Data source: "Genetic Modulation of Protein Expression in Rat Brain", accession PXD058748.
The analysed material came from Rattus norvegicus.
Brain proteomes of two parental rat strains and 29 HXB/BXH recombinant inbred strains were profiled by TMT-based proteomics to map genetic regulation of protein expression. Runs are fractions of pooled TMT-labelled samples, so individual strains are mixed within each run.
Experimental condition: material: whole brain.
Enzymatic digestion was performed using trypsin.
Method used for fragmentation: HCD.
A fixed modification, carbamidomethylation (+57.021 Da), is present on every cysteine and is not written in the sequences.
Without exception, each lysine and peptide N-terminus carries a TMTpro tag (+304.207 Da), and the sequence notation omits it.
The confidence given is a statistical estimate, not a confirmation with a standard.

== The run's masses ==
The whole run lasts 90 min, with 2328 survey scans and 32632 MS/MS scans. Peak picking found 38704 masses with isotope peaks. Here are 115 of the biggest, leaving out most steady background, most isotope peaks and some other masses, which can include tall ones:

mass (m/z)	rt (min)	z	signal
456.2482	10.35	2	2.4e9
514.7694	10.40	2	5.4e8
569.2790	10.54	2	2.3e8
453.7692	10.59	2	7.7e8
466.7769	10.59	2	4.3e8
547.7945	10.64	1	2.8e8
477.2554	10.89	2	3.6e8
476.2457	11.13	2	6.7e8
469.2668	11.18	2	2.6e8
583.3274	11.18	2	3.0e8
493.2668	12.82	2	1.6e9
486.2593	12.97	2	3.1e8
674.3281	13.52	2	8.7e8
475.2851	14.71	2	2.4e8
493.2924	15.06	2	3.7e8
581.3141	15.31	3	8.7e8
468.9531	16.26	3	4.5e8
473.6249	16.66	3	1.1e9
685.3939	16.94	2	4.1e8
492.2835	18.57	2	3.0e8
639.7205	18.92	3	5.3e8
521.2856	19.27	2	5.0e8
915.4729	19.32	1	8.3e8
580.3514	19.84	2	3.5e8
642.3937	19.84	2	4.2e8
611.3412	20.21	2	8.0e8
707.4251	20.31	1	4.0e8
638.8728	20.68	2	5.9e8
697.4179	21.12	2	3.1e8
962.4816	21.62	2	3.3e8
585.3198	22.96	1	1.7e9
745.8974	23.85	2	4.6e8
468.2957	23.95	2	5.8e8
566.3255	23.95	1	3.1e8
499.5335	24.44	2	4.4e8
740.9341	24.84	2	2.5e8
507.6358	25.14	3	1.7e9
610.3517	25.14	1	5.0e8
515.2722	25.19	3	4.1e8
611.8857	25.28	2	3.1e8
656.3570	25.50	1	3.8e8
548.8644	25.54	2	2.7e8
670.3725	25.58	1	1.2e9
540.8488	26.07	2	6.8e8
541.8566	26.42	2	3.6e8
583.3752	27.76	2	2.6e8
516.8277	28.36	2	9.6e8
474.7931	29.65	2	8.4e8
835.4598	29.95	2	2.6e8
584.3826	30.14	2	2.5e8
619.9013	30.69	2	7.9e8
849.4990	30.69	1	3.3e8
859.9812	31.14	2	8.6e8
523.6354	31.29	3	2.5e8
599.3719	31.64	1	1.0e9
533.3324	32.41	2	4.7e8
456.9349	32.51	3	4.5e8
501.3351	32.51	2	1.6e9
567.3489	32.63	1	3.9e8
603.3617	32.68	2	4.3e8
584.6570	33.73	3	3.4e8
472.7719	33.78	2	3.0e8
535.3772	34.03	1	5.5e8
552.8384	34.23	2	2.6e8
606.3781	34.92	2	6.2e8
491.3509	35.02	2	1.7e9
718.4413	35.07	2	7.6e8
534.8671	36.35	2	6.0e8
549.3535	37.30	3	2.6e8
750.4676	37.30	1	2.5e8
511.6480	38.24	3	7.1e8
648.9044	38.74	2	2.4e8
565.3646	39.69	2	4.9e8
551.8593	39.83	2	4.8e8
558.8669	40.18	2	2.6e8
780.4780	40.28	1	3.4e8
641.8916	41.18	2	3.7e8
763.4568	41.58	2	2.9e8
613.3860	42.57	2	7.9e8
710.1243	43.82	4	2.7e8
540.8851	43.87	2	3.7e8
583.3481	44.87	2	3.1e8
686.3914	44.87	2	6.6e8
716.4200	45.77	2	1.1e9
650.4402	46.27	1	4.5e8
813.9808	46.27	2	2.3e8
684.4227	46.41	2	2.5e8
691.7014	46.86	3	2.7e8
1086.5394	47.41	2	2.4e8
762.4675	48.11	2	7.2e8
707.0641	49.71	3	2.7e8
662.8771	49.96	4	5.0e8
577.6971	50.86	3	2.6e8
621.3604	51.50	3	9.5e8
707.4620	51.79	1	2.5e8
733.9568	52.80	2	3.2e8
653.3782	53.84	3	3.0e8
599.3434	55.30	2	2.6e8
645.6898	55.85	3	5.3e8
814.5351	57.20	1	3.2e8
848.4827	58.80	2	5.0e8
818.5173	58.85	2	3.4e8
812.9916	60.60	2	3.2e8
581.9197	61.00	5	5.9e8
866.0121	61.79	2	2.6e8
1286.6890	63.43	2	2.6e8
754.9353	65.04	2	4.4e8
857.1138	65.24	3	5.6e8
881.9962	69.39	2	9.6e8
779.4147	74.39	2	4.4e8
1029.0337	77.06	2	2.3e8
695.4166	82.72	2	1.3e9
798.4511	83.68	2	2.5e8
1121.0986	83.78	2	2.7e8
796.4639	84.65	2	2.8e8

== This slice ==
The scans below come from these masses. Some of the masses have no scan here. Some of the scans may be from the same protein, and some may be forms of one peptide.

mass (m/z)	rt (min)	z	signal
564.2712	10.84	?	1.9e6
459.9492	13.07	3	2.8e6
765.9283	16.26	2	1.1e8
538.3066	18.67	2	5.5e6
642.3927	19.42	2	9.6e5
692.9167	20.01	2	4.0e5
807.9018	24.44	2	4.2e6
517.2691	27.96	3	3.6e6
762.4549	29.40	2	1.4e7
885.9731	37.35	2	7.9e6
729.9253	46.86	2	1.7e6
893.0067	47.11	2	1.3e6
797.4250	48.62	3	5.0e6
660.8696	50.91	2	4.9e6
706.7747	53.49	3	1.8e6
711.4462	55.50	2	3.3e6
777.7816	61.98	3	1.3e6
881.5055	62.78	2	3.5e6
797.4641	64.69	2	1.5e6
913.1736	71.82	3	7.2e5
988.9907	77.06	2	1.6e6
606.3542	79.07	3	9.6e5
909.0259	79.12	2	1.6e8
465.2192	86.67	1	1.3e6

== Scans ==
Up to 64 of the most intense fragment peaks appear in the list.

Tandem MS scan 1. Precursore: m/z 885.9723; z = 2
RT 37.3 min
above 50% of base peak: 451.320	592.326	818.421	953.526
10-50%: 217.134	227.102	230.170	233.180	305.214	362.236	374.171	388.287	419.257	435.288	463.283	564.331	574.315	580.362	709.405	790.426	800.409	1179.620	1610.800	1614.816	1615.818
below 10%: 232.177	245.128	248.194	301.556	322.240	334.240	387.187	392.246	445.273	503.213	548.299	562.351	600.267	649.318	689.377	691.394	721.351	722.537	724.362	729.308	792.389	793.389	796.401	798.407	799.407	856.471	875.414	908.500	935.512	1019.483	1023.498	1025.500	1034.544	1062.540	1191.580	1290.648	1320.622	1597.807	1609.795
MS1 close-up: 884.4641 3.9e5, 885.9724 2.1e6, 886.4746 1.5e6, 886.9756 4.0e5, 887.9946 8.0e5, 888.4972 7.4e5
Marked peaks: 217.134 -> PF-CO internal; 227.102 -> EP internal; 245.128 -> PF internal; 305.214 -> intact tag; 334.240 -> a1; 362.236 -> b1; 374.171 -> EPF internal; 435.288 -> a2; 445.273 -> b2-H2O; 451.320 -> y1; 463.283 -> b2; 503.213 -> EPFE internal; 562.351 -> y2-H2O; 564.331 -> a3; 574.315 -> b3-H2O; 580.362 -> y2; 592.326 -> b3; 600.267 -> PEPFE internal; 689.377 -> b4; 691.394 -> y3-H2O; 709.405 -> y3; 729.308 -> PEPFEE internal; 790.426 -> a5; 800.409 -> b5-H2O; 818.421 -> b5; 856.471 -> y4; 935.512 -> y5-H2O; 953.526 -> y5; 1034.544 -> a7; 1062.540 -> b7; 1179.620 -> y7; 1191.580 -> b8; 1290.648 -> y8-H2O; 1320.622 -> b9
ID: GTEPEPFEEK 0.99
Source protein: Large ribosomal subunit protein uL2m (Mrpl2, Q498T4)

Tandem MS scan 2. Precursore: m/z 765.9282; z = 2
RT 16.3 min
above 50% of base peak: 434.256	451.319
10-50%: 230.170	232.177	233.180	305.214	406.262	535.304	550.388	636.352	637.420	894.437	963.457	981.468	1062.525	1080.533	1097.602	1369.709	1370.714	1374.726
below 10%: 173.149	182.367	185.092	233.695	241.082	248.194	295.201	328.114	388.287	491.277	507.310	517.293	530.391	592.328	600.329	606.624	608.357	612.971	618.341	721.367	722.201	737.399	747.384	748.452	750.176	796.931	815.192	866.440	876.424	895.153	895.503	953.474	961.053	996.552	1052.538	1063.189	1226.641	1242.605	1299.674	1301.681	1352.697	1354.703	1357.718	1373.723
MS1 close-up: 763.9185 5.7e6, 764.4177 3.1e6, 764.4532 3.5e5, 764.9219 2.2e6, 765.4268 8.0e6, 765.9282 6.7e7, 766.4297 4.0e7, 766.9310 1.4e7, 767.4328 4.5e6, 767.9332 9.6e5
Marked peaks: 305.214 -> intact tag; 406.262 -> a1; 434.256 -> b1; 451.319 -> y1; 507.310 -> a2; 517.293 -> b2-H2O; 535.304 -> b2; 550.388 -> y2; 608.357 -> a3; 618.341 -> b3-H2O; 636.352 -> b3; 637.420 -> y3; 747.384 -> b4-H2O; 748.452 -> y4-H2O; 866.440 -> a5; 876.424 -> b5-H2O; 894.437 -> b5; 895.503 -> y5; 953.474 -> a6; 963.457 -> b6-H2O; 981.468 -> b6; 996.552 -> y6; 1052.538 -> a7; 1062.525 -> b7-H2O; 1080.533 -> b7; 1097.602 -> y7
ID: ETTEESVK 0.99
Source protein: Guanine deaminase (Gda, Q9WTT6)

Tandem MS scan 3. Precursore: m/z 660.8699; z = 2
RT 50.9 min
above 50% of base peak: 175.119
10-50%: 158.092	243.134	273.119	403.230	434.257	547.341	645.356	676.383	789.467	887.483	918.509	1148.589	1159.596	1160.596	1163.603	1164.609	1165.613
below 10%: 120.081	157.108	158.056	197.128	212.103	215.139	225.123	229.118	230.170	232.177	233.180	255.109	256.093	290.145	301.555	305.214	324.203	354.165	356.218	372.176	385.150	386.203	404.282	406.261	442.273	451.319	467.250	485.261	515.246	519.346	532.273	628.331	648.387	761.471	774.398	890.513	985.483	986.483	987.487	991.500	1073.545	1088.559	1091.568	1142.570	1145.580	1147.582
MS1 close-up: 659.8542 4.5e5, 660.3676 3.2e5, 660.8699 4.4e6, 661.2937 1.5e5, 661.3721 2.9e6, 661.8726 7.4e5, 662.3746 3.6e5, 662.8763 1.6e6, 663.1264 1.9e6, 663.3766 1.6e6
Marked peaks: 157.108 -> y1-H2O; 158.092 -> y1-NH3; 175.119 -> y1; 215.139 -> LE-CO internal; 225.123 -> LE-H2O internal; 229.118 -> LD internal; 243.134 -> LE internal; 273.119 -> y2-NH3; 290.145 -> y2; 305.214 -> intact tag; 354.165 -> ELE-H2O internal; 356.218 -> LEL internal; 372.176 -> ELE internal; 386.203 -> y3-NH3; 403.230 -> y3; 406.261 -> a1; 434.257 -> b1; 485.261 -> LELE internal; 515.246 -> y4-NH3; 519.346 -> a2; 532.273 -> y4; 547.341 -> b2; 628.331 -> y5-NH3; 645.356 -> y5; 648.387 -> a3; 676.383 -> b3; 761.471 -> a4; 774.398 -> y6; 789.467 -> b4; 887.483 -> y7; 890.513 -> a5; 918.509 -> b5
ID: ELELELDR 0.99
Source protein: Protein HEXIM1 (Hexim1, Q5M9G1)

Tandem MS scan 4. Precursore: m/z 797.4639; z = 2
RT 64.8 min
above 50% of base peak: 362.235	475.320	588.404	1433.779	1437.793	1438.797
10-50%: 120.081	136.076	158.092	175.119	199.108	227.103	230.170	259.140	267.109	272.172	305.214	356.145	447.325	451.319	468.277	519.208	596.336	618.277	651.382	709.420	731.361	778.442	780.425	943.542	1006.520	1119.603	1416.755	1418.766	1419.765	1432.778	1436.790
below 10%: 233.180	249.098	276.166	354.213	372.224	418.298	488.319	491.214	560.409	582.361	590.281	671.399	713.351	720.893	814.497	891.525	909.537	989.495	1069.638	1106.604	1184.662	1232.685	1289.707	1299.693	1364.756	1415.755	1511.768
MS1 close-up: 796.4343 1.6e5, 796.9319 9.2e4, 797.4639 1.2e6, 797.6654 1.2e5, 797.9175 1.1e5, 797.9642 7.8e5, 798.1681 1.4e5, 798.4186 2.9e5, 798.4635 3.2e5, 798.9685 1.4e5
Marked peaks: 136.076 -> immonium Y; 158.092 -> y1-NH3; 175.119 -> y1; 199.108 -> PE-CO internal; 227.103 -> PE internal; 259.140 -> y2-NH3; 276.166 -> y2; 305.214 -> intact tag; 356.145 -> PEE internal; 362.235 -> b1; 372.224 -> y3-NH3; 447.325 -> a2; 475.320 -> b2; 488.319 -> y4; 519.208 -> PEEY internal; 560.409 -> a3; 588.404 -> b3; 618.277 -> PEEYV internal; 651.382 -> y5; 731.361 -> PEEYVL internal; 780.425 -> y6; 814.497 -> b5; 943.542 -> b6; 989.495 -> y8-NH3; 1006.520 -> y8; 1106.604 -> b7; 1119.603 -> y9; 1232.685 -> y10
ID: GIIPEEYVLTR 0.99
Source protein: ATP-sensitive inward rectifier potassium channel 11 (Kcnj11, P70673)

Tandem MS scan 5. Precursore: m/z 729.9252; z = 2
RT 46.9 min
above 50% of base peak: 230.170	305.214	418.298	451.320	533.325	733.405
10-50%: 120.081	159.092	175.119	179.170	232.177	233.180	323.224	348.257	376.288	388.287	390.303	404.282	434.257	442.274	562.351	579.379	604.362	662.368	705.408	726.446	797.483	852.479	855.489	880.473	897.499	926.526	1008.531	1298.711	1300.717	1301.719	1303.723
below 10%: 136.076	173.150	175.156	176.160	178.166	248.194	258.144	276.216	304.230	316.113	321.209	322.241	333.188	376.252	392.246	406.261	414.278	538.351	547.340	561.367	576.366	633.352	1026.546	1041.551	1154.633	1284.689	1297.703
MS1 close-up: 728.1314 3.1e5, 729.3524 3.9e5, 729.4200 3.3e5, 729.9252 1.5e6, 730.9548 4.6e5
Marked peaks: 120.081 -> immonium F; 305.214 -> intact tag; 316.113 -> DAE internal; 390.303 -> a1; 418.298 -> b1; 451.320 -> y1; 533.325 -> b2; 561.367 -> y2-H2O; 562.351 -> y2-NH3; 576.366 -> a3; 579.379 -> y2; 604.362 -> b3; 705.408 -> a4; 726.446 -> y3; 733.405 -> b4; 852.479 -> a5; 855.489 -> y4; 880.473 -> b5; 926.526 -> y5; 1008.531 -> b6; 1041.551 -> y6
ID: IDAEFQK 0.90 / LDAEFQK 0.10
These differ only by I and L, which have the same mass.
Source protein: Cytoskeleton-associated protein 5 (Ckap5, A0A8I6ALB1)

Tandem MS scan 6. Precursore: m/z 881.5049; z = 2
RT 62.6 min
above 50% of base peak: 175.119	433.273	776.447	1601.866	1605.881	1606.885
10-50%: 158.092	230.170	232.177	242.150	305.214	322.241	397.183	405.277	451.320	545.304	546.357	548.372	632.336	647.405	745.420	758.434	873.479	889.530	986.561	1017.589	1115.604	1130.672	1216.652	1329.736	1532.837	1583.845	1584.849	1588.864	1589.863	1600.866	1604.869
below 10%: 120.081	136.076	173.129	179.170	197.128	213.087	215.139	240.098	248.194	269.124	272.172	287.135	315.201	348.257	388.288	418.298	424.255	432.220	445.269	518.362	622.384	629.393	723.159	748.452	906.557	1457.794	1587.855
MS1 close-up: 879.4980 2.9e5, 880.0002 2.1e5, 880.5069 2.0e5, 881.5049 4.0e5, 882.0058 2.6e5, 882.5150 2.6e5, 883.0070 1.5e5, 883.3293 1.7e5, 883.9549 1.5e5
Marked peaks: 158.092 -> y1-NH3; 175.119 -> y1; 197.128 -> LT-H2O internal; 215.139 -> LT internal; 242.150 -> LQ internal; 287.135 -> y2-NH3; 305.214 -> intact tag; 405.277 -> a1; 432.220 -> y3; 433.273 -> b1; 518.362 -> a2; 545.304 -> y4; 546.357 -> b2; 629.393 -> b3-H2O; 632.336 -> y5; 647.405 -> b3; 745.420 -> y6; 748.452 -> a4; 758.434 -> b4-H2O; 776.447 -> b4; 873.479 -> y7; 889.530 -> b5; 986.561 -> y8; 1017.589 -> b6; 1115.604 -> y9; 1130.672 -> b7; 1216.652 -> y10; 1329.736 -> y11
ID: QLTELQLSLQER 0.99
Source protein: Citron rho-interacting kinase (Cit, E9PSL7)

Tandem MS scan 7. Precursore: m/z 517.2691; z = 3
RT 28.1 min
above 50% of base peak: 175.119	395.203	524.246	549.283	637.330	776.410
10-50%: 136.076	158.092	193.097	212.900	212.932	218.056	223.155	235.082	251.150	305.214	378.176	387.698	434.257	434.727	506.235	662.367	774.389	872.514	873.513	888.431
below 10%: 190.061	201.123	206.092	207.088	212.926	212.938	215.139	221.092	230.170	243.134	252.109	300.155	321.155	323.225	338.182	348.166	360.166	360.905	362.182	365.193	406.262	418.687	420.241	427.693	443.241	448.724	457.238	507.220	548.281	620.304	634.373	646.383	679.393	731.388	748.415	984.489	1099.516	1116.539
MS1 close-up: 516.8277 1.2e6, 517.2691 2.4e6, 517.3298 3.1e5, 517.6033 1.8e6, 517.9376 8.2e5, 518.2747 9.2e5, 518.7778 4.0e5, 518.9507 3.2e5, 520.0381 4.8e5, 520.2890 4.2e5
Marked peaks: 136.076 -> immonium Y; 158.092 -> y1-NH3; 175.119 -> y1; 193.097 -> GY-CO internal; 215.139 -> LE-CO internal; 221.092 -> GY internal; 223.155 -> HL-CO internal; 243.134 -> LE internal; 251.150 -> HL internal; 252.109 -> NH internal; 300.155 -> LEG internal; 305.214 -> intact tag; 321.155 -> y2-NH3; 338.182 -> y2; 365.193 -> LNH internal; 378.176 -> y3-NH3; 387.698 -> y6^2; 395.203 -> y3; 406.262 -> a1; 434.257 -> b1; 448.724 -> b5-NH3^2; 457.238 -> b5^2; 506.235 -> y4-H2O; 507.220 -> y4-NH3; 524.246 -> y4; 549.283 -> b2; 620.304 -> y5-NH3; 634.373 -> a3; 637.330 -> y5; 662.367 -> b3; 748.415 -> a4; 774.389 -> y6; 776.410 -> b4; 888.431 -> y7; 984.489 -> y8-NH3; 1099.516 -> y9-NH3; 1116.539 -> y9
ID: EDLNHLEGYR 0.99
Source protein: Nudix hydrolase 15 (Nudt15, A0ABK0M5Z8)

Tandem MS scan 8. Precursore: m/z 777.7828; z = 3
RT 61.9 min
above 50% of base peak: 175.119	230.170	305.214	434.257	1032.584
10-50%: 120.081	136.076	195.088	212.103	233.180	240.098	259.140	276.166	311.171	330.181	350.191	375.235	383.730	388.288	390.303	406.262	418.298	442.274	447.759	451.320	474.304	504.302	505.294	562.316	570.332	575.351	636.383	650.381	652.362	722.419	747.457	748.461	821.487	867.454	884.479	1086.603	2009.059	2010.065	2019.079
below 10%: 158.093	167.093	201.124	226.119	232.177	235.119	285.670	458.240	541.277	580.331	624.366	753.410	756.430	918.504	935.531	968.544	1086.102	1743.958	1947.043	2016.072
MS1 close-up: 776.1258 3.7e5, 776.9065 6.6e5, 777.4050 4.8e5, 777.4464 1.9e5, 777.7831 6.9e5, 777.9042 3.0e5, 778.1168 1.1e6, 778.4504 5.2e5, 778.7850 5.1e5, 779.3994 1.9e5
Marked peaks: 120.081 -> immonium F; 158.093 -> y1-NH3; 175.119 -> y1; 201.124 -> TV internal; 212.103 -> PN internal; 259.140 -> y2-NH3; 276.166 -> y2; 305.214 -> intact tag; 311.171 -> PNV internal; 375.235 -> y3; 406.262 -> a1; 434.257 -> b1; 458.240 -> PNVF internal; 474.304 -> y4; 505.294 -> b2; 575.351 -> y5; 624.366 -> a3; 650.381 -> b6^2; 652.362 -> b3; 722.419 -> y6; 753.410 -> b4; 821.487 -> y7; 867.454 -> b5; 918.504 -> y8-NH3; 935.531 -> y8; 1032.584 -> y9
ID: EAFTNKPNVFTVVTR 0.99
Source protein: Filamin B (Flnb, A0A0G2JXT8)

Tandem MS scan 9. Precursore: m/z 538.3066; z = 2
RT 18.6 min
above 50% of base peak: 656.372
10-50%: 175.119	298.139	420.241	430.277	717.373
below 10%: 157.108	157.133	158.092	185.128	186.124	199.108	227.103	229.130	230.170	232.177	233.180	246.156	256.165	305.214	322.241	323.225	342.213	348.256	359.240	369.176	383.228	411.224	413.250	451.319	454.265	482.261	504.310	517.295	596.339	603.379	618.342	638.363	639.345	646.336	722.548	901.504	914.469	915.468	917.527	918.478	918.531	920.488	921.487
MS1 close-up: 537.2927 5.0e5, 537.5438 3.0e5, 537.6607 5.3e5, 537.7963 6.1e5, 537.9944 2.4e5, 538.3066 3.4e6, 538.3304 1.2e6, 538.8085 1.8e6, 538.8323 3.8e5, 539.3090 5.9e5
Marked peaks: 157.108 -> y1-H2O; 157.133 -> AL-CO internal; 158.092 -> y1-NH3; 175.119 -> y1; 185.128 -> AL internal; 199.108 -> PE-CO internal; 227.103 -> PE internal; 229.130 -> y2-NH3; 246.156 -> y2; 256.165 -> ALA internal; 298.139 -> PEA internal; 305.214 -> intact tag; 342.213 -> y3-NH3; 359.240 -> y3; 411.224 -> PEAL internal; 413.250 -> y4-NH3; 420.241 -> b1; 430.277 -> y4; 482.261 -> PEALA internal; 517.295 -> b2; 618.342 -> a3; 638.363 -> y6-H2O; 639.345 -> y6-NH3; 646.336 -> b3; 656.372 -> y6; 717.373 -> b4
ID: DPEALAR 0.65 / DPEAIAR 0.35
These differ only by I and L, which have the same mass.
Source protein: DCC-interacting protein 13-beta (Appl2, B4F779)

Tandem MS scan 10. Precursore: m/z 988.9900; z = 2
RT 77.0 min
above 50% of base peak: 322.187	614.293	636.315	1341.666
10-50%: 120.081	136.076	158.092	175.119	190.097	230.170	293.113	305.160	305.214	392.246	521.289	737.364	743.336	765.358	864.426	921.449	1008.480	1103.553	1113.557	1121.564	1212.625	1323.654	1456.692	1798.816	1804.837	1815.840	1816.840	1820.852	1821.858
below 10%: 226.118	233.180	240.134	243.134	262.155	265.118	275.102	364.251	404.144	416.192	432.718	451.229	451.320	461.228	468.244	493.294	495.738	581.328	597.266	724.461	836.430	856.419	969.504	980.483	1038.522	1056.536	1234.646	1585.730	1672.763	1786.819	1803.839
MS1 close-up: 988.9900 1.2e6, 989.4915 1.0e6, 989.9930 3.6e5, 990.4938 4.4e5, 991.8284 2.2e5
Marked peaks: 120.081 -> immonium F; 136.076 -> immonium Y; 158.092 -> y1-NH3; 175.119 -> y1; 243.134 -> IE internal; 265.118 -> EY-CO internal; 275.102 -> EY-H2O internal; 293.113 -> EY internal; 305.160 -> y2-NH3; 305.214 -> intact tag; 322.187 -> y2; 364.251 -> a1; 392.246 -> b1; 451.229 -> y3; 493.294 -> a2; 521.289 -> b2; 597.266 -> y4-NH3; 614.293 -> y4; 636.315 -> b3; 737.364 -> a4; 743.336 -> y5; 765.358 -> b4; 836.430 -> a5; 856.419 -> y6; 864.426 -> b5; 921.449 -> b6; 969.504 -> y7; 980.483 -> p-NH3^2; 1008.480 -> b7; 1038.522 -> y8-H2O; 1056.536 -> y8; 1103.553 -> b8-H2O; 1113.557 -> y9; 1121.564 -> b8; 1212.625 -> y10; 1234.646 -> b9; 1323.654 -> y11-H2O; 1341.666 -> y11; 1456.692 -> y12; 1585.730 -> y13
ID: SEDEVGSLIEYEFR 0.99
Source protein: Integrin subunit alpha 6 (Itga6, A0ABK0LL92)

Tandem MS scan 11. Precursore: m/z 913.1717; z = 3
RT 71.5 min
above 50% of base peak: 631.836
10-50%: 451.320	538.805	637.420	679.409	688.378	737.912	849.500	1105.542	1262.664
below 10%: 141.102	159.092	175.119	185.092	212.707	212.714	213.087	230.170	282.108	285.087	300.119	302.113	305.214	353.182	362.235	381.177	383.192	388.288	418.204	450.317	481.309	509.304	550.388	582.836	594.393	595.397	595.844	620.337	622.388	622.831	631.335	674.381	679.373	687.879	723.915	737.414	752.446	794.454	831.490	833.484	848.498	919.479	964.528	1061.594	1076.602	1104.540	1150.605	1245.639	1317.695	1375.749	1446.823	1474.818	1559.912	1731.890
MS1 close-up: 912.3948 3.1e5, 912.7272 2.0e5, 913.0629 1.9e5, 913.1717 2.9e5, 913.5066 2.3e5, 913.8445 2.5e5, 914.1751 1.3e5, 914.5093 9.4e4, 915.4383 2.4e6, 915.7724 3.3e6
Marked peaks: 159.092 -> immonium W; 185.092 -> DP-CO internal; 213.087 -> DP internal; 282.108 -> PDS-H2O internal; 300.119 -> PDS internal; 302.113 -> WD internal; 305.214 -> intact tag; 362.235 -> b1; 451.320 -> y1; 538.805 -> b8^2; 550.388 -> y2; 622.831 -> b10-H2O^2; 631.836 -> b10^2; 637.420 -> y3; 679.373 -> b11-H2O^2; 688.378 -> b11^2; 737.912 -> b12^2; 752.446 -> y4; 794.454 -> b13^2; 831.490 -> y5-H2O; 849.500 -> y5; 964.528 -> y6; 1076.602 -> b8; 1150.605 -> y7; 1245.639 -> b10-NH3; 1262.664 -> b10; 1375.749 -> b11; 1446.823 -> a12; 1474.818 -> b12
ID: GRISVGSDADLVIWDPDSVK 0.99
Source protein: Dihydropyrimidinase-related protein 2 (Dpysl2, P47942)

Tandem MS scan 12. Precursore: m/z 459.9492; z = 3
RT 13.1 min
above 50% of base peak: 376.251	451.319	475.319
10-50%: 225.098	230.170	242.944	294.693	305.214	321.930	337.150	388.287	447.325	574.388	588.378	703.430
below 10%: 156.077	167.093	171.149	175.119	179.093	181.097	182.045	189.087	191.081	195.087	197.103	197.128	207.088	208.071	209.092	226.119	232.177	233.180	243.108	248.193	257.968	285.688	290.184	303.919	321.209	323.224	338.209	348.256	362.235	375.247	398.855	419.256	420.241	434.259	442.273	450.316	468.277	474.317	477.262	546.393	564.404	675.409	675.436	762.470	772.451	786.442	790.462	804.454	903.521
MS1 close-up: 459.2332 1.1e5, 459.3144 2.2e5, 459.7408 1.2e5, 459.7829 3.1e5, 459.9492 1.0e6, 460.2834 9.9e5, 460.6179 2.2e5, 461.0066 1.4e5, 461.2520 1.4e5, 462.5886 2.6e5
Marked peaks: 197.103 -> SH-CO internal; 207.088 -> SH-H2O internal; 225.098 -> SH internal; 294.693 -> y2^2; 305.214 -> intact tag; 338.209 -> y3^2; 362.235 -> b1; 447.325 -> a2; 451.319 -> y1; 475.319 -> b2; 588.378 -> y2; 675.409 -> y3; 675.436 -> a4; 703.430 -> b4; 762.470 -> a5; 772.451 -> b5-H2O; 790.462 -> b5; 903.521 -> y5
ID: GLDISHK 0.55 / another sequence or form 0.45
Source protein: Similar to TatD DNase domain containing 2 (Tatdn2, A6IBT8), if the peptide is right

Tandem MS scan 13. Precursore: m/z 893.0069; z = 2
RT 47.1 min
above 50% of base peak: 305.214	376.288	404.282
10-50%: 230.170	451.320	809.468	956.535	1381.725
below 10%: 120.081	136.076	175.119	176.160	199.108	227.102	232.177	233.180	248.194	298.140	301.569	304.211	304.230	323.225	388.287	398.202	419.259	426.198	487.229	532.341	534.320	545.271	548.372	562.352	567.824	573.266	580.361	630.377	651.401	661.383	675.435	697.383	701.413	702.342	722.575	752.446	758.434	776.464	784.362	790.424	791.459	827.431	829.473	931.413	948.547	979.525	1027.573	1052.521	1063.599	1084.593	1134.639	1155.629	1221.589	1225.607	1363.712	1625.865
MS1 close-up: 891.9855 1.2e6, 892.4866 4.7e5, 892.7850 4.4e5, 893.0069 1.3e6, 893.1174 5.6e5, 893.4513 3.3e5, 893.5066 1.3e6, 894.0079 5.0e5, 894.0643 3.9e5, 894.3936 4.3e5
Marked peaks: 120.081 -> immonium F; 199.108 -> PE-CO internal; 227.102 -> PE internal; 298.140 -> PEA internal; 305.214 -> intact tag; 376.288 -> a1; 404.282 -> b1; 426.198 -> PEAGA internal; 451.320 -> y1; 562.352 -> y2-H2O; 573.266 -> PEAGAF internal; 580.361 -> y2; 630.377 -> b3; 651.401 -> y3; 701.413 -> b4; 752.446 -> y4; 758.434 -> b5; 791.459 -> y5-H2O; 809.468 -> y5; 829.473 -> b6; 956.535 -> y6; 1027.573 -> y7; 1084.593 -> y8; 1155.629 -> y9; 1363.712 -> y11-H2O; 1381.725 -> y11
ID: VPEAGAFGTAEK 0.99
Source protein: TNFAIP3-interacting protein 1 (Tnip1, A6HEJ9)

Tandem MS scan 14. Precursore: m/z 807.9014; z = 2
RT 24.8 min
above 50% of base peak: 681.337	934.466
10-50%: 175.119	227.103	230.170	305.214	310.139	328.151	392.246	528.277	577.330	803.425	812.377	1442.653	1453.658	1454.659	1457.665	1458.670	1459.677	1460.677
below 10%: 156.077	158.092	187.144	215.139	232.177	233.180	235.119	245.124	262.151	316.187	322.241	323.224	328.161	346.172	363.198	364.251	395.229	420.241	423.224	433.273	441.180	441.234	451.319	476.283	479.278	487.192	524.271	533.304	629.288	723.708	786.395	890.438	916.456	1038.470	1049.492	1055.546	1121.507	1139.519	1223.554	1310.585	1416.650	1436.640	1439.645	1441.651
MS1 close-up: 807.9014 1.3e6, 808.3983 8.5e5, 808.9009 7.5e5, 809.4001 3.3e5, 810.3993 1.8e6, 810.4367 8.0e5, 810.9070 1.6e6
Marked peaks: 158.092 -> y1-NH3; 175.119 -> y1; 187.144 -> TI-CO internal; 215.139 -> TI internal; 227.103 -> PE internal; 245.124 -> y2-NH3; 262.151 -> y2; 305.214 -> intact tag; 310.139 -> PET-H2O internal; 316.187 -> TIT internal; 328.151 -> PET internal; 346.172 -> y3-NH3; 363.198 -> y3; 364.251 -> a1; 392.246 -> b1; 441.234 -> PETI internal; 476.283 -> y4; 479.278 -> b2; 577.330 -> y5; 681.337 -> b4; 786.395 -> y7-NH3; 803.425 -> y7; 812.377 -> b5; 916.456 -> y8-H2O; 934.466 -> y8; 1038.470 -> b7; 1049.492 -> y9; 1121.507 -> b8-H2O; 1139.519 -> b8; 1223.554 -> y11
ID: SSSDMPETITSR 0.99
Source protein: MCTS family member 2 (Hm13, A0A8I6A6G8)

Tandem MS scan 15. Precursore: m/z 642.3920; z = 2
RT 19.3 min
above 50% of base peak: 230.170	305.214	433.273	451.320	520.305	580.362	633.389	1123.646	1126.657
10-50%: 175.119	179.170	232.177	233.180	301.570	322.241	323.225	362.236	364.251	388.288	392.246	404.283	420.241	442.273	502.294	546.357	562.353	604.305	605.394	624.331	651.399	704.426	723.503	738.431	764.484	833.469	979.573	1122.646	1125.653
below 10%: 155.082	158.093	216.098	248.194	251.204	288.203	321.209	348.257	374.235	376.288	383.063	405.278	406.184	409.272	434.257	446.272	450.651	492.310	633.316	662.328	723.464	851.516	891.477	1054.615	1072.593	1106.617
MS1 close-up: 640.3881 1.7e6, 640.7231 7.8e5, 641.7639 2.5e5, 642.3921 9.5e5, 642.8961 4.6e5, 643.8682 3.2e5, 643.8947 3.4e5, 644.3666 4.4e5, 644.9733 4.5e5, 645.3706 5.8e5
Marked peaks: 305.214 -> intact tag; 364.251 -> a1; 392.246 -> b1; 451.320 -> y1; 562.353 -> b3; 580.362 -> y2; 605.394 -> a4; 633.389 -> b4; 651.399 -> y3; 704.426 -> b5; 833.469 -> b6
ID: SGLAAEK 0.95
Source protein: Cytoskeleton-associated protein 5 (Ckap5, A0A8I6ALB1)

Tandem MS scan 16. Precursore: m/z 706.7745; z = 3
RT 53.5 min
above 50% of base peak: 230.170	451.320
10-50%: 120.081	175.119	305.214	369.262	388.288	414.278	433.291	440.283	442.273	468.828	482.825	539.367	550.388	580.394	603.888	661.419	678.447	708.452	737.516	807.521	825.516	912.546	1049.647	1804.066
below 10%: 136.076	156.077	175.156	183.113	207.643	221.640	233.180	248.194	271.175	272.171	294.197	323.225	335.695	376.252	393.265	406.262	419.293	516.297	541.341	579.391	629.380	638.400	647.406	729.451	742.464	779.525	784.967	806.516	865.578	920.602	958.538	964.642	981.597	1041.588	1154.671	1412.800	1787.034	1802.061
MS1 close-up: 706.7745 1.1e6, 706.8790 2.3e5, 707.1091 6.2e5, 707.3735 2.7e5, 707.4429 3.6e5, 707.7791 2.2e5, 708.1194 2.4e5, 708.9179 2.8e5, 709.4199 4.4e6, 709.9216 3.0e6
Marked peaks: 120.081 -> immonium F; 305.214 -> intact tag; 369.262 -> b1^2; 433.291 -> b2^2; 451.320 -> y1; 482.825 -> b3^2; 539.367 -> b4^2; 550.388 -> y2; 603.888 -> b5^2; 638.400 -> b6-H2O^2; 647.406 -> b6^2; 661.419 -> y3-NH3; 678.447 -> y3; 737.516 -> b1; 784.967 -> b8^2; 825.516 -> y4; 865.578 -> b2; 912.546 -> y5; 964.642 -> b3; 1041.588 -> y6; 1154.671 -> y7
ID: KQVLESFQVK 0.99
Source protein: CD9 antigen (Cd9, P40241)

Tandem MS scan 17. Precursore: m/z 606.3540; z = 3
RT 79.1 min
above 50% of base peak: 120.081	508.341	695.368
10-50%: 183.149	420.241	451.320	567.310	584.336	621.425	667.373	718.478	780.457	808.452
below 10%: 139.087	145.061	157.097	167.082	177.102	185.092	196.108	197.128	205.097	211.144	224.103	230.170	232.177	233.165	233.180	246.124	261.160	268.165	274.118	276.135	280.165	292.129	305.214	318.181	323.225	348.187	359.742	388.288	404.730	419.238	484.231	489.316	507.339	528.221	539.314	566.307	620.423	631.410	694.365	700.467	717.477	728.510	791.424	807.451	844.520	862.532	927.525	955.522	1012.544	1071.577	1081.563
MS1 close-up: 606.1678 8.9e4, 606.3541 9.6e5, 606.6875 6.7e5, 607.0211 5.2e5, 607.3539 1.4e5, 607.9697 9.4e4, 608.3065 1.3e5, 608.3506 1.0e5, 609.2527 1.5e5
Marked peaks: 120.081 -> immonium F; 145.061 -> GS internal; 157.097 -> SP-CO internal; 167.082 -> SP-H2O internal; 177.102 -> FG-CO internal; 183.149 -> PL-CO internal; 185.092 -> SP internal; 205.097 -> FG internal; 211.144 -> PL internal; 233.165 -> LF-CO internal; 261.160 -> LF internal; 268.165 -> PLG internal; 274.118 -> FGS-H2O internal; 276.135 -> FQ internal; 292.129 -> FGS internal; 305.214 -> intact tag; 318.181 -> LFG internal; 359.742 -> y4^2; 420.241 -> b1; 451.320 -> y1; 508.341 -> y2; 539.314 -> a2; 567.310 -> b2; 621.425 -> y3; 667.373 -> a3; 695.368 -> b3; 700.467 -> y4-H2O; 718.478 -> y4; 780.457 -> a4; 791.424 -> b4-NH3; 808.452 -> b4; 844.520 -> y6-H2O; 862.532 -> y6; 927.525 -> a5; 955.522 -> b5; 1012.544 -> b6; 1081.563 -> b7-H2O
ID: DFQLFGSPLGK 0.99
Source protein: Serotransferrin (Tf, P12346)

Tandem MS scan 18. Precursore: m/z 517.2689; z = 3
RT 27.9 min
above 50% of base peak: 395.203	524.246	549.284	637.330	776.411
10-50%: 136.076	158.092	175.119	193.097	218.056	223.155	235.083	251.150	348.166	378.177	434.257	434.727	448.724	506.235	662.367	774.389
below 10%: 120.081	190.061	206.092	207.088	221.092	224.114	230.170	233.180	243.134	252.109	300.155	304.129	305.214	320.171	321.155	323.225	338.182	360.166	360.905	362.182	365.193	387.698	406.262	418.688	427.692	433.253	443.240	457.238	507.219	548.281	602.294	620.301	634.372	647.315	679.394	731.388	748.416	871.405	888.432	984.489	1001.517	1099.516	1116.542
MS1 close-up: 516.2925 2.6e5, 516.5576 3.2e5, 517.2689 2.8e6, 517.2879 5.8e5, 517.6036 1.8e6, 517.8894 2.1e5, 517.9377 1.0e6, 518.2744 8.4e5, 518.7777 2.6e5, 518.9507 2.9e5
The same precursor as scan 7 and at about the same time. Recurring here: that scan's y2, y3, y4, y5, y6, y6^2, y7 and y9.
Marked peaks: 136.076 -> immonium Y; 158.092 -> y1-NH3; 175.119 -> y1; 193.097 -> GY-CO internal; 221.092 -> GY internal; 223.155 -> HL-CO internal; 224.114 -> NH-CO internal; 243.134 -> LE internal; 251.150 -> HL internal; 252.109 -> NH internal; 300.155 -> LEG internal; 305.214 -> intact tag; 320.171 -> y2-H2O; 321.155 -> y2-NH3; 338.182 -> y2; 365.193 -> LNH internal; 378.177 -> y3-NH3; 387.698 -> y6^2; 395.203 -> y3; 406.262 -> a1; 434.257 -> b1; 448.724 -> b5-NH3^2; 457.238 -> b5^2; 506.235 -> y4-H2O; 507.219 -> y4-NH3; 524.246 -> y4; 549.284 -> b2; 620.301 -> y5-NH3; 634.372 -> a3; 637.330 -> y5; 662.367 -> b3; 748.416 -> a4; 774.389 -> y6; 776.411 -> b4; 871.405 -> y7-NH3; 888.432 -> y7; 984.489 -> y8-NH3; 1001.517 -> y8; 1099.516 -> y9-NH3; 1116.542 -> y9
ID: EDLNHLEGYR 0.99
Source protein: Nudix hydrolase 15 (Nudt15, A0ABK0M5Z8)

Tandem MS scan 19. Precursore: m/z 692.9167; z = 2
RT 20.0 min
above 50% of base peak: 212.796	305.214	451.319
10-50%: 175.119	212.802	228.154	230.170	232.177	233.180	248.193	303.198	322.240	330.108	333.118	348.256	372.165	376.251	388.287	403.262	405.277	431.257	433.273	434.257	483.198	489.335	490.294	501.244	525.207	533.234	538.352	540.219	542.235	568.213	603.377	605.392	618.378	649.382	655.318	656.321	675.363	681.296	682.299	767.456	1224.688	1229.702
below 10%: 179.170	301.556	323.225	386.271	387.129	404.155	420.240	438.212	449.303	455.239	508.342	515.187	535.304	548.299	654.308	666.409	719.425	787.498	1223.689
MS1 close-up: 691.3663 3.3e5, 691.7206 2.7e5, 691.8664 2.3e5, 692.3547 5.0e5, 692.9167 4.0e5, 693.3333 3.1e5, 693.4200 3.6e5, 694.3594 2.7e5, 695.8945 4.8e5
Marked peaks: 305.214 -> intact tag; 348.256 -> a1; 376.251 -> b1; 451.319 -> y1; 489.335 -> b2; 538.352 -> y2; 618.378 -> b3; 649.382 -> y3-NH3; 666.409 -> y3; 719.425 -> b4; 767.456 -> y4
ID: ALETQSK 0.99
Source protein: Ephrin type-A receptor 3 (Epha3, O08680)

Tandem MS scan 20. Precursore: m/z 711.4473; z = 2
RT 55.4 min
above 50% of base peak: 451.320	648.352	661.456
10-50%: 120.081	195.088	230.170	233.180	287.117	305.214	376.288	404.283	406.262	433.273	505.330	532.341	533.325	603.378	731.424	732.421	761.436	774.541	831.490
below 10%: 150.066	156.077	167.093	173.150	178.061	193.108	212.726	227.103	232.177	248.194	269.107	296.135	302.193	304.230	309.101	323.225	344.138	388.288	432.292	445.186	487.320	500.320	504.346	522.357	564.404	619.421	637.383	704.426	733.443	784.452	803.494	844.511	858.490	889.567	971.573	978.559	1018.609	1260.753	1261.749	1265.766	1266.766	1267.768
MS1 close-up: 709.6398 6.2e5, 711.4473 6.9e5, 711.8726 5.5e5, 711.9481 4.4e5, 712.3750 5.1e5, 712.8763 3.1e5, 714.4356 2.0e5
Marked peaks: 305.214 -> intact tag; 376.288 -> a1; 404.283 -> b1; 451.320 -> y1; 505.330 -> a2; 533.325 -> b2; 564.404 -> y2; 648.352 -> b3; 661.456 -> y3; 733.443 -> a4; 761.436 -> b4; 774.541 -> y4; 858.490 -> b5; 889.567 -> y5; 971.573 -> b6; 1018.609 -> y6
ID: VEDLPLK 0.99
Source protein: Pericentriolar material 1 (Pcm1, A0A8I5ZUW5)

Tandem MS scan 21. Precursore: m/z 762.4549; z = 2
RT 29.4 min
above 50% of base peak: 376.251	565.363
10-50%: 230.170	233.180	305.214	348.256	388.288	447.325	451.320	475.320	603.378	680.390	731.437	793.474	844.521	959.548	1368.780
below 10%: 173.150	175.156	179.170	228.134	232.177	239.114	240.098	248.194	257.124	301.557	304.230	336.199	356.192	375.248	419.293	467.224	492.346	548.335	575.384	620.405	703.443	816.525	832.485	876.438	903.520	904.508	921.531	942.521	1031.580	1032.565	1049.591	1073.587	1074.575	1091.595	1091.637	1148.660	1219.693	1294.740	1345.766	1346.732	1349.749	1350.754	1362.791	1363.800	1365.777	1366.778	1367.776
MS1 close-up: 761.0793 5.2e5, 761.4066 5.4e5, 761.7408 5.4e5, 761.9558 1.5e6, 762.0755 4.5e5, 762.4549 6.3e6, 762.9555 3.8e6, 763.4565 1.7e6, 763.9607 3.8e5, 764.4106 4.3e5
Marked peaks: 228.134 -> VQ internal; 257.124 -> QQ internal; 305.214 -> intact tag; 348.256 -> a1; 356.192 -> VQQ internal; 376.251 -> b1; 447.325 -> a2; 451.320 -> y1; 475.320 -> b2; 548.335 -> y2-NH3; 565.363 -> y2; 575.384 -> a3; 603.378 -> b3; 680.390 -> y3; 703.443 -> a4; 731.437 -> b4; 793.474 -> y4; 816.525 -> a5; 844.521 -> b5; 903.520 -> y5-H2O; 904.508 -> y5-NH3; 921.531 -> y5; 942.521 -> b6-NH3; 959.548 -> b6; 1031.580 -> y6-H2O; 1032.565 -> y6-NH3; 1049.591 -> y6; 1073.587 -> b7; 1148.660 -> y7
ID: AVQQLDNK 0.99
Source protein: UPF0729 protein C18orf32 homolog (B1WC88)

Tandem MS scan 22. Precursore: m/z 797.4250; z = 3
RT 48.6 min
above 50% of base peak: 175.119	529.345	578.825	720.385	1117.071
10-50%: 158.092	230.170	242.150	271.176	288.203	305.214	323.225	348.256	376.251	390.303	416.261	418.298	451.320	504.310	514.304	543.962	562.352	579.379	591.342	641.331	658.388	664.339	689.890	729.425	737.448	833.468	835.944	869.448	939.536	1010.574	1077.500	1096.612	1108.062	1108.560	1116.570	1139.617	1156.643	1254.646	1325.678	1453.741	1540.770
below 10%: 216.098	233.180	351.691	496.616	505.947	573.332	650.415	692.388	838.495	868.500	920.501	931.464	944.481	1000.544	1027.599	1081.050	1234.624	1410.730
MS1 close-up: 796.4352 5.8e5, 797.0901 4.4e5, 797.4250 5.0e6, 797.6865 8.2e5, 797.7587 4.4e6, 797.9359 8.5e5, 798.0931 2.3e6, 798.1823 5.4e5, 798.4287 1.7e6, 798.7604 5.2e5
Marked peaks: 158.092 -> y1-NH3; 175.119 -> y1; 216.098 -> QS internal; 242.150 -> IQ internal; 271.176 -> y2-NH3; 288.203 -> y2; 305.214 -> intact tag; 348.256 -> a1; 376.251 -> b1; 416.261 -> y3; 504.310 -> b2; 514.304 -> y9^2; 529.345 -> y4; 573.332 -> b3-H2O; 578.825 -> y10^2; 591.342 -> b3; 658.388 -> y5; 692.388 -> a4; 720.385 -> b4; 729.425 -> y6; 833.468 -> b5; 835.944 -> y16^2; 868.500 -> y7-NH3; 920.501 -> b6; 931.464 -> b16^2; 939.536 -> y8-NH3; 1010.574 -> y9-NH3; 1027.599 -> y9; 1139.617 -> y10-NH3; 1156.643 -> y10; 1234.624 -> b10; 1254.646 -> y11-NH3; 1325.678 -> y12-NH3; 1453.741 -> y14-NH3; 1540.770 -> y15-NH3
ID: AQSELSGAADEAARAEIQIR 0.99
Source protein: ATP synthase F(1) complex subunit delta, mitochondrial (Atp5f1d, P35434)

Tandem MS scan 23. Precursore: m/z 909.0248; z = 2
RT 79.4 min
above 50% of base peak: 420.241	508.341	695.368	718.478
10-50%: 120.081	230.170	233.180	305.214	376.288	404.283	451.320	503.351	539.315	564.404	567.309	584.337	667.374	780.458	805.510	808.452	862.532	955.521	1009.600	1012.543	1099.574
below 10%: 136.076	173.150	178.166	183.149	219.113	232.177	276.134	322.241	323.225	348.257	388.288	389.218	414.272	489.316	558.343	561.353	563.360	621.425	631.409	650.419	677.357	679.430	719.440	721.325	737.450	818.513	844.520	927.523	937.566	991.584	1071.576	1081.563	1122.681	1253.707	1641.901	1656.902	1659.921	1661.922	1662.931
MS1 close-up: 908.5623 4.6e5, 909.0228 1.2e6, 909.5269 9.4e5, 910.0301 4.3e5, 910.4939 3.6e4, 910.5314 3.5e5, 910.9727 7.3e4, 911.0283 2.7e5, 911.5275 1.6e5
Same neutral mass as scan 17, in a different charge state and at about the same time. Recurring here: scan 17's b4, b5, b6, y1, y2, y3, y4 and y6.
Marked peaks: 120.081 -> immonium F; 276.134 -> FQ internal; 305.214 -> intact tag; 389.218 -> FQL internal; 420.241 -> b1; 451.320 -> y1; 508.341 -> y2; 539.315 -> a2; 567.309 -> b2; 621.425 -> y3; 667.374 -> a3; 677.357 -> b3-H2O; 695.368 -> b3; 718.478 -> y4; 780.458 -> a4; 805.510 -> y5; 808.452 -> b4; 844.520 -> y6-H2O; 862.532 -> y6; 927.523 -> a5; 955.521 -> b5; 991.584 -> y7-H2O; 1009.600 -> y7; 1012.543 -> b6; 1071.576 -> a7; 1081.563 -> b7-H2O; 1099.574 -> b7; 1122.681 -> y8
ID: DFQLFGSPLGK 0.99
Source protein: Serotransferrin (Tf, P12346)

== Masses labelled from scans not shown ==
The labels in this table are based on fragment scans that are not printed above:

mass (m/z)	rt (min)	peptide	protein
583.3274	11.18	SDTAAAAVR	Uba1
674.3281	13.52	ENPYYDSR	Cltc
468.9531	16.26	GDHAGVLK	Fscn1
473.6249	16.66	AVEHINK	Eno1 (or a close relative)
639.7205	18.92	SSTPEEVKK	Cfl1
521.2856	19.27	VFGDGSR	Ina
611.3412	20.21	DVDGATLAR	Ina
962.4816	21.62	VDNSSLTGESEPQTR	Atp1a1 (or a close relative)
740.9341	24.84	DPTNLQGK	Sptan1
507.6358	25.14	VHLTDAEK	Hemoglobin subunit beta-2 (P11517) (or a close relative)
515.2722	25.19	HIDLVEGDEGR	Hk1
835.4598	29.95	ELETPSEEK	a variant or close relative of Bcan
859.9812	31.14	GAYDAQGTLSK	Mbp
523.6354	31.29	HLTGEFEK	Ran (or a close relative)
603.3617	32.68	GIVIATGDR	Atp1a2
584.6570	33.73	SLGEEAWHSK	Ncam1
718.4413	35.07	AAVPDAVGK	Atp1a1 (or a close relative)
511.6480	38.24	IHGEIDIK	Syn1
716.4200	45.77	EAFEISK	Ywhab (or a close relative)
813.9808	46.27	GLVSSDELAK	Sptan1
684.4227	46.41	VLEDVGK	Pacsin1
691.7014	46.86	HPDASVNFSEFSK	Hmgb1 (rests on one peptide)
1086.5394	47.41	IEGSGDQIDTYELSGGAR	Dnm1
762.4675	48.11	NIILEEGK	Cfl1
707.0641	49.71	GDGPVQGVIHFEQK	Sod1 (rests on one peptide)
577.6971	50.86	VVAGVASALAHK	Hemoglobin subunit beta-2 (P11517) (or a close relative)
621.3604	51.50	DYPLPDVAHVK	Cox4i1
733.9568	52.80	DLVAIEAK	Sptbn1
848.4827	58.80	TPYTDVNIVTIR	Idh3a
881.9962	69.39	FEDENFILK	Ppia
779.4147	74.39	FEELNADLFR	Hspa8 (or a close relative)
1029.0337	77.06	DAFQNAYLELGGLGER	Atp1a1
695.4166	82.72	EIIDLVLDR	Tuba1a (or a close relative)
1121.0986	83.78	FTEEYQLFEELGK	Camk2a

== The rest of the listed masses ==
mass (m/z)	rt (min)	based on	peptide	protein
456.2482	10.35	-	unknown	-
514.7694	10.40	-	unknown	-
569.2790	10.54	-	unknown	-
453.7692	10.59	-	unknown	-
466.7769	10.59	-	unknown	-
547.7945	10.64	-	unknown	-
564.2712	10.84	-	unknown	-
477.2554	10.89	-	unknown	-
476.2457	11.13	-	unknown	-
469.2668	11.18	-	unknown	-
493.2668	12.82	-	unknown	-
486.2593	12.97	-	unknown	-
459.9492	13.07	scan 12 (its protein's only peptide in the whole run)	GLDISHK (uncertain)	Tatdn2, if the peptide is right (rests on one peptide)
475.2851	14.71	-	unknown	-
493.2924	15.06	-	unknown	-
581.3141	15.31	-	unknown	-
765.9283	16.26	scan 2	ETTEESVK	Gda
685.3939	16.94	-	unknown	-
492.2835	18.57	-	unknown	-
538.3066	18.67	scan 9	DPEALAR (I or L uncertain)	Appl2
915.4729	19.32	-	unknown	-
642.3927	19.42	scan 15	SGLAAEK	Ckap5
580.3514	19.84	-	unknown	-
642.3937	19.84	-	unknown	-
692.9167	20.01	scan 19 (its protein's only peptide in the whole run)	ALETQSK	Epha3 (rests on one peptide)
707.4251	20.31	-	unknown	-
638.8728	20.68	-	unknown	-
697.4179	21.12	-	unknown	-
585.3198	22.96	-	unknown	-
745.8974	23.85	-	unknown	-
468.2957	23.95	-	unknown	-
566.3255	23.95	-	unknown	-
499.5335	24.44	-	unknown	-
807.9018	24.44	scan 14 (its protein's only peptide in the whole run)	SSSDMPETITSR	Hm13 (rests on one peptide)
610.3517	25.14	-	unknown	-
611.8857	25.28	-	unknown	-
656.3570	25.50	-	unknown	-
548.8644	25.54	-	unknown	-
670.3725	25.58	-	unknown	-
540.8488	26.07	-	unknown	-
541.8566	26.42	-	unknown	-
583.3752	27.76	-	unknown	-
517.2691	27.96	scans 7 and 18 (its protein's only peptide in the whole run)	EDLNHLEGYR	Nudt15 (rests on one peptide)
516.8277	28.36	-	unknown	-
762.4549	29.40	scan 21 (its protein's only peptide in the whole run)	AVQQLDNK	UPF0729 protein C18orf32 homolog (B1WC88) (rests on one peptide)
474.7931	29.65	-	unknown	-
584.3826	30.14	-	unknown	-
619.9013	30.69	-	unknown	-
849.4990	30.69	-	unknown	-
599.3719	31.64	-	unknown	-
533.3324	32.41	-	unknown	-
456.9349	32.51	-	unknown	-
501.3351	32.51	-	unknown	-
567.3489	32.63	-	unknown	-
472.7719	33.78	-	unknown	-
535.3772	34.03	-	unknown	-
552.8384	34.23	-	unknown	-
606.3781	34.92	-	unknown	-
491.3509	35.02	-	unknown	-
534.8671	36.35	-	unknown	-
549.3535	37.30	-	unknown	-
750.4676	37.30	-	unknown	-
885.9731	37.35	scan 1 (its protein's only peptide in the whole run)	GTEPEPFEEK	Mrpl2 (rests on one peptide)
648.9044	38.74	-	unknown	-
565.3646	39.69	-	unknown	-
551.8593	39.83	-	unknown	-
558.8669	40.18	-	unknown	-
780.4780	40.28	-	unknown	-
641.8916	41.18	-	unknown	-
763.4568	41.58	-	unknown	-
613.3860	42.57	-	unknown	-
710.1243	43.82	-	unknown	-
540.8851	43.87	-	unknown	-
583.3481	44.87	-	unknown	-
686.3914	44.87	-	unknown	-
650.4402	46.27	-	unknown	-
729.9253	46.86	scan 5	IDAEFQK	Ckap5
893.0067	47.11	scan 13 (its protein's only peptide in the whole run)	VPEAGAFGTAEK	Tnip1 (rests on one peptide)
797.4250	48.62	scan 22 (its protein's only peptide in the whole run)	AQSELSGAADEAARAEIQIR	Atp5f1d (rests on one peptide)
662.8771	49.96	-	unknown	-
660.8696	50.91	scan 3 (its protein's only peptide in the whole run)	ELELELDR	Hexim1 (rests on one peptide)
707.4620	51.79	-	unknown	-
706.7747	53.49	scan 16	KQVLESFQVK	Cd9
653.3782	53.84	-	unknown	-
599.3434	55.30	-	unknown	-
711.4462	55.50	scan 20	VEDLPLK	Pcm1
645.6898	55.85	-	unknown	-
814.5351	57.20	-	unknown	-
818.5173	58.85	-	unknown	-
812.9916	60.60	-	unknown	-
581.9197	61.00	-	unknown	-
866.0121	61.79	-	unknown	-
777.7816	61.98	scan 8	EAFTNKPNVFTVVTR	Flnb
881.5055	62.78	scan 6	QLTELQLSLQER	Cit
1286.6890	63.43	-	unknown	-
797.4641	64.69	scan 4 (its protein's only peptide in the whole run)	GIIPEEYVLTR	Kcnj11 (rests on one peptide)
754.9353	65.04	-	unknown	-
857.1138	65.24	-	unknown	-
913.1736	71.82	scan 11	GRISVGSDADLVIWDPDSVK	Dpysl2
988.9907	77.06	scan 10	SEDEVGSLIEYEFR	Itga6
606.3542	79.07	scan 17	DFQLFGSPLGK	Tf
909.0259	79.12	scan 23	DFQLFGSPLGK	Tf
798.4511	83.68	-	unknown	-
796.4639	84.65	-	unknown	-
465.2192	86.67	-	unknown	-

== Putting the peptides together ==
- Scans 5 and 15: 2 peptides of Cytoskeleton-associated protein 5 (Ckap5, A0A8I6ALB1). These scans cover residues 505-511 and 805-811 of its 2040 residues.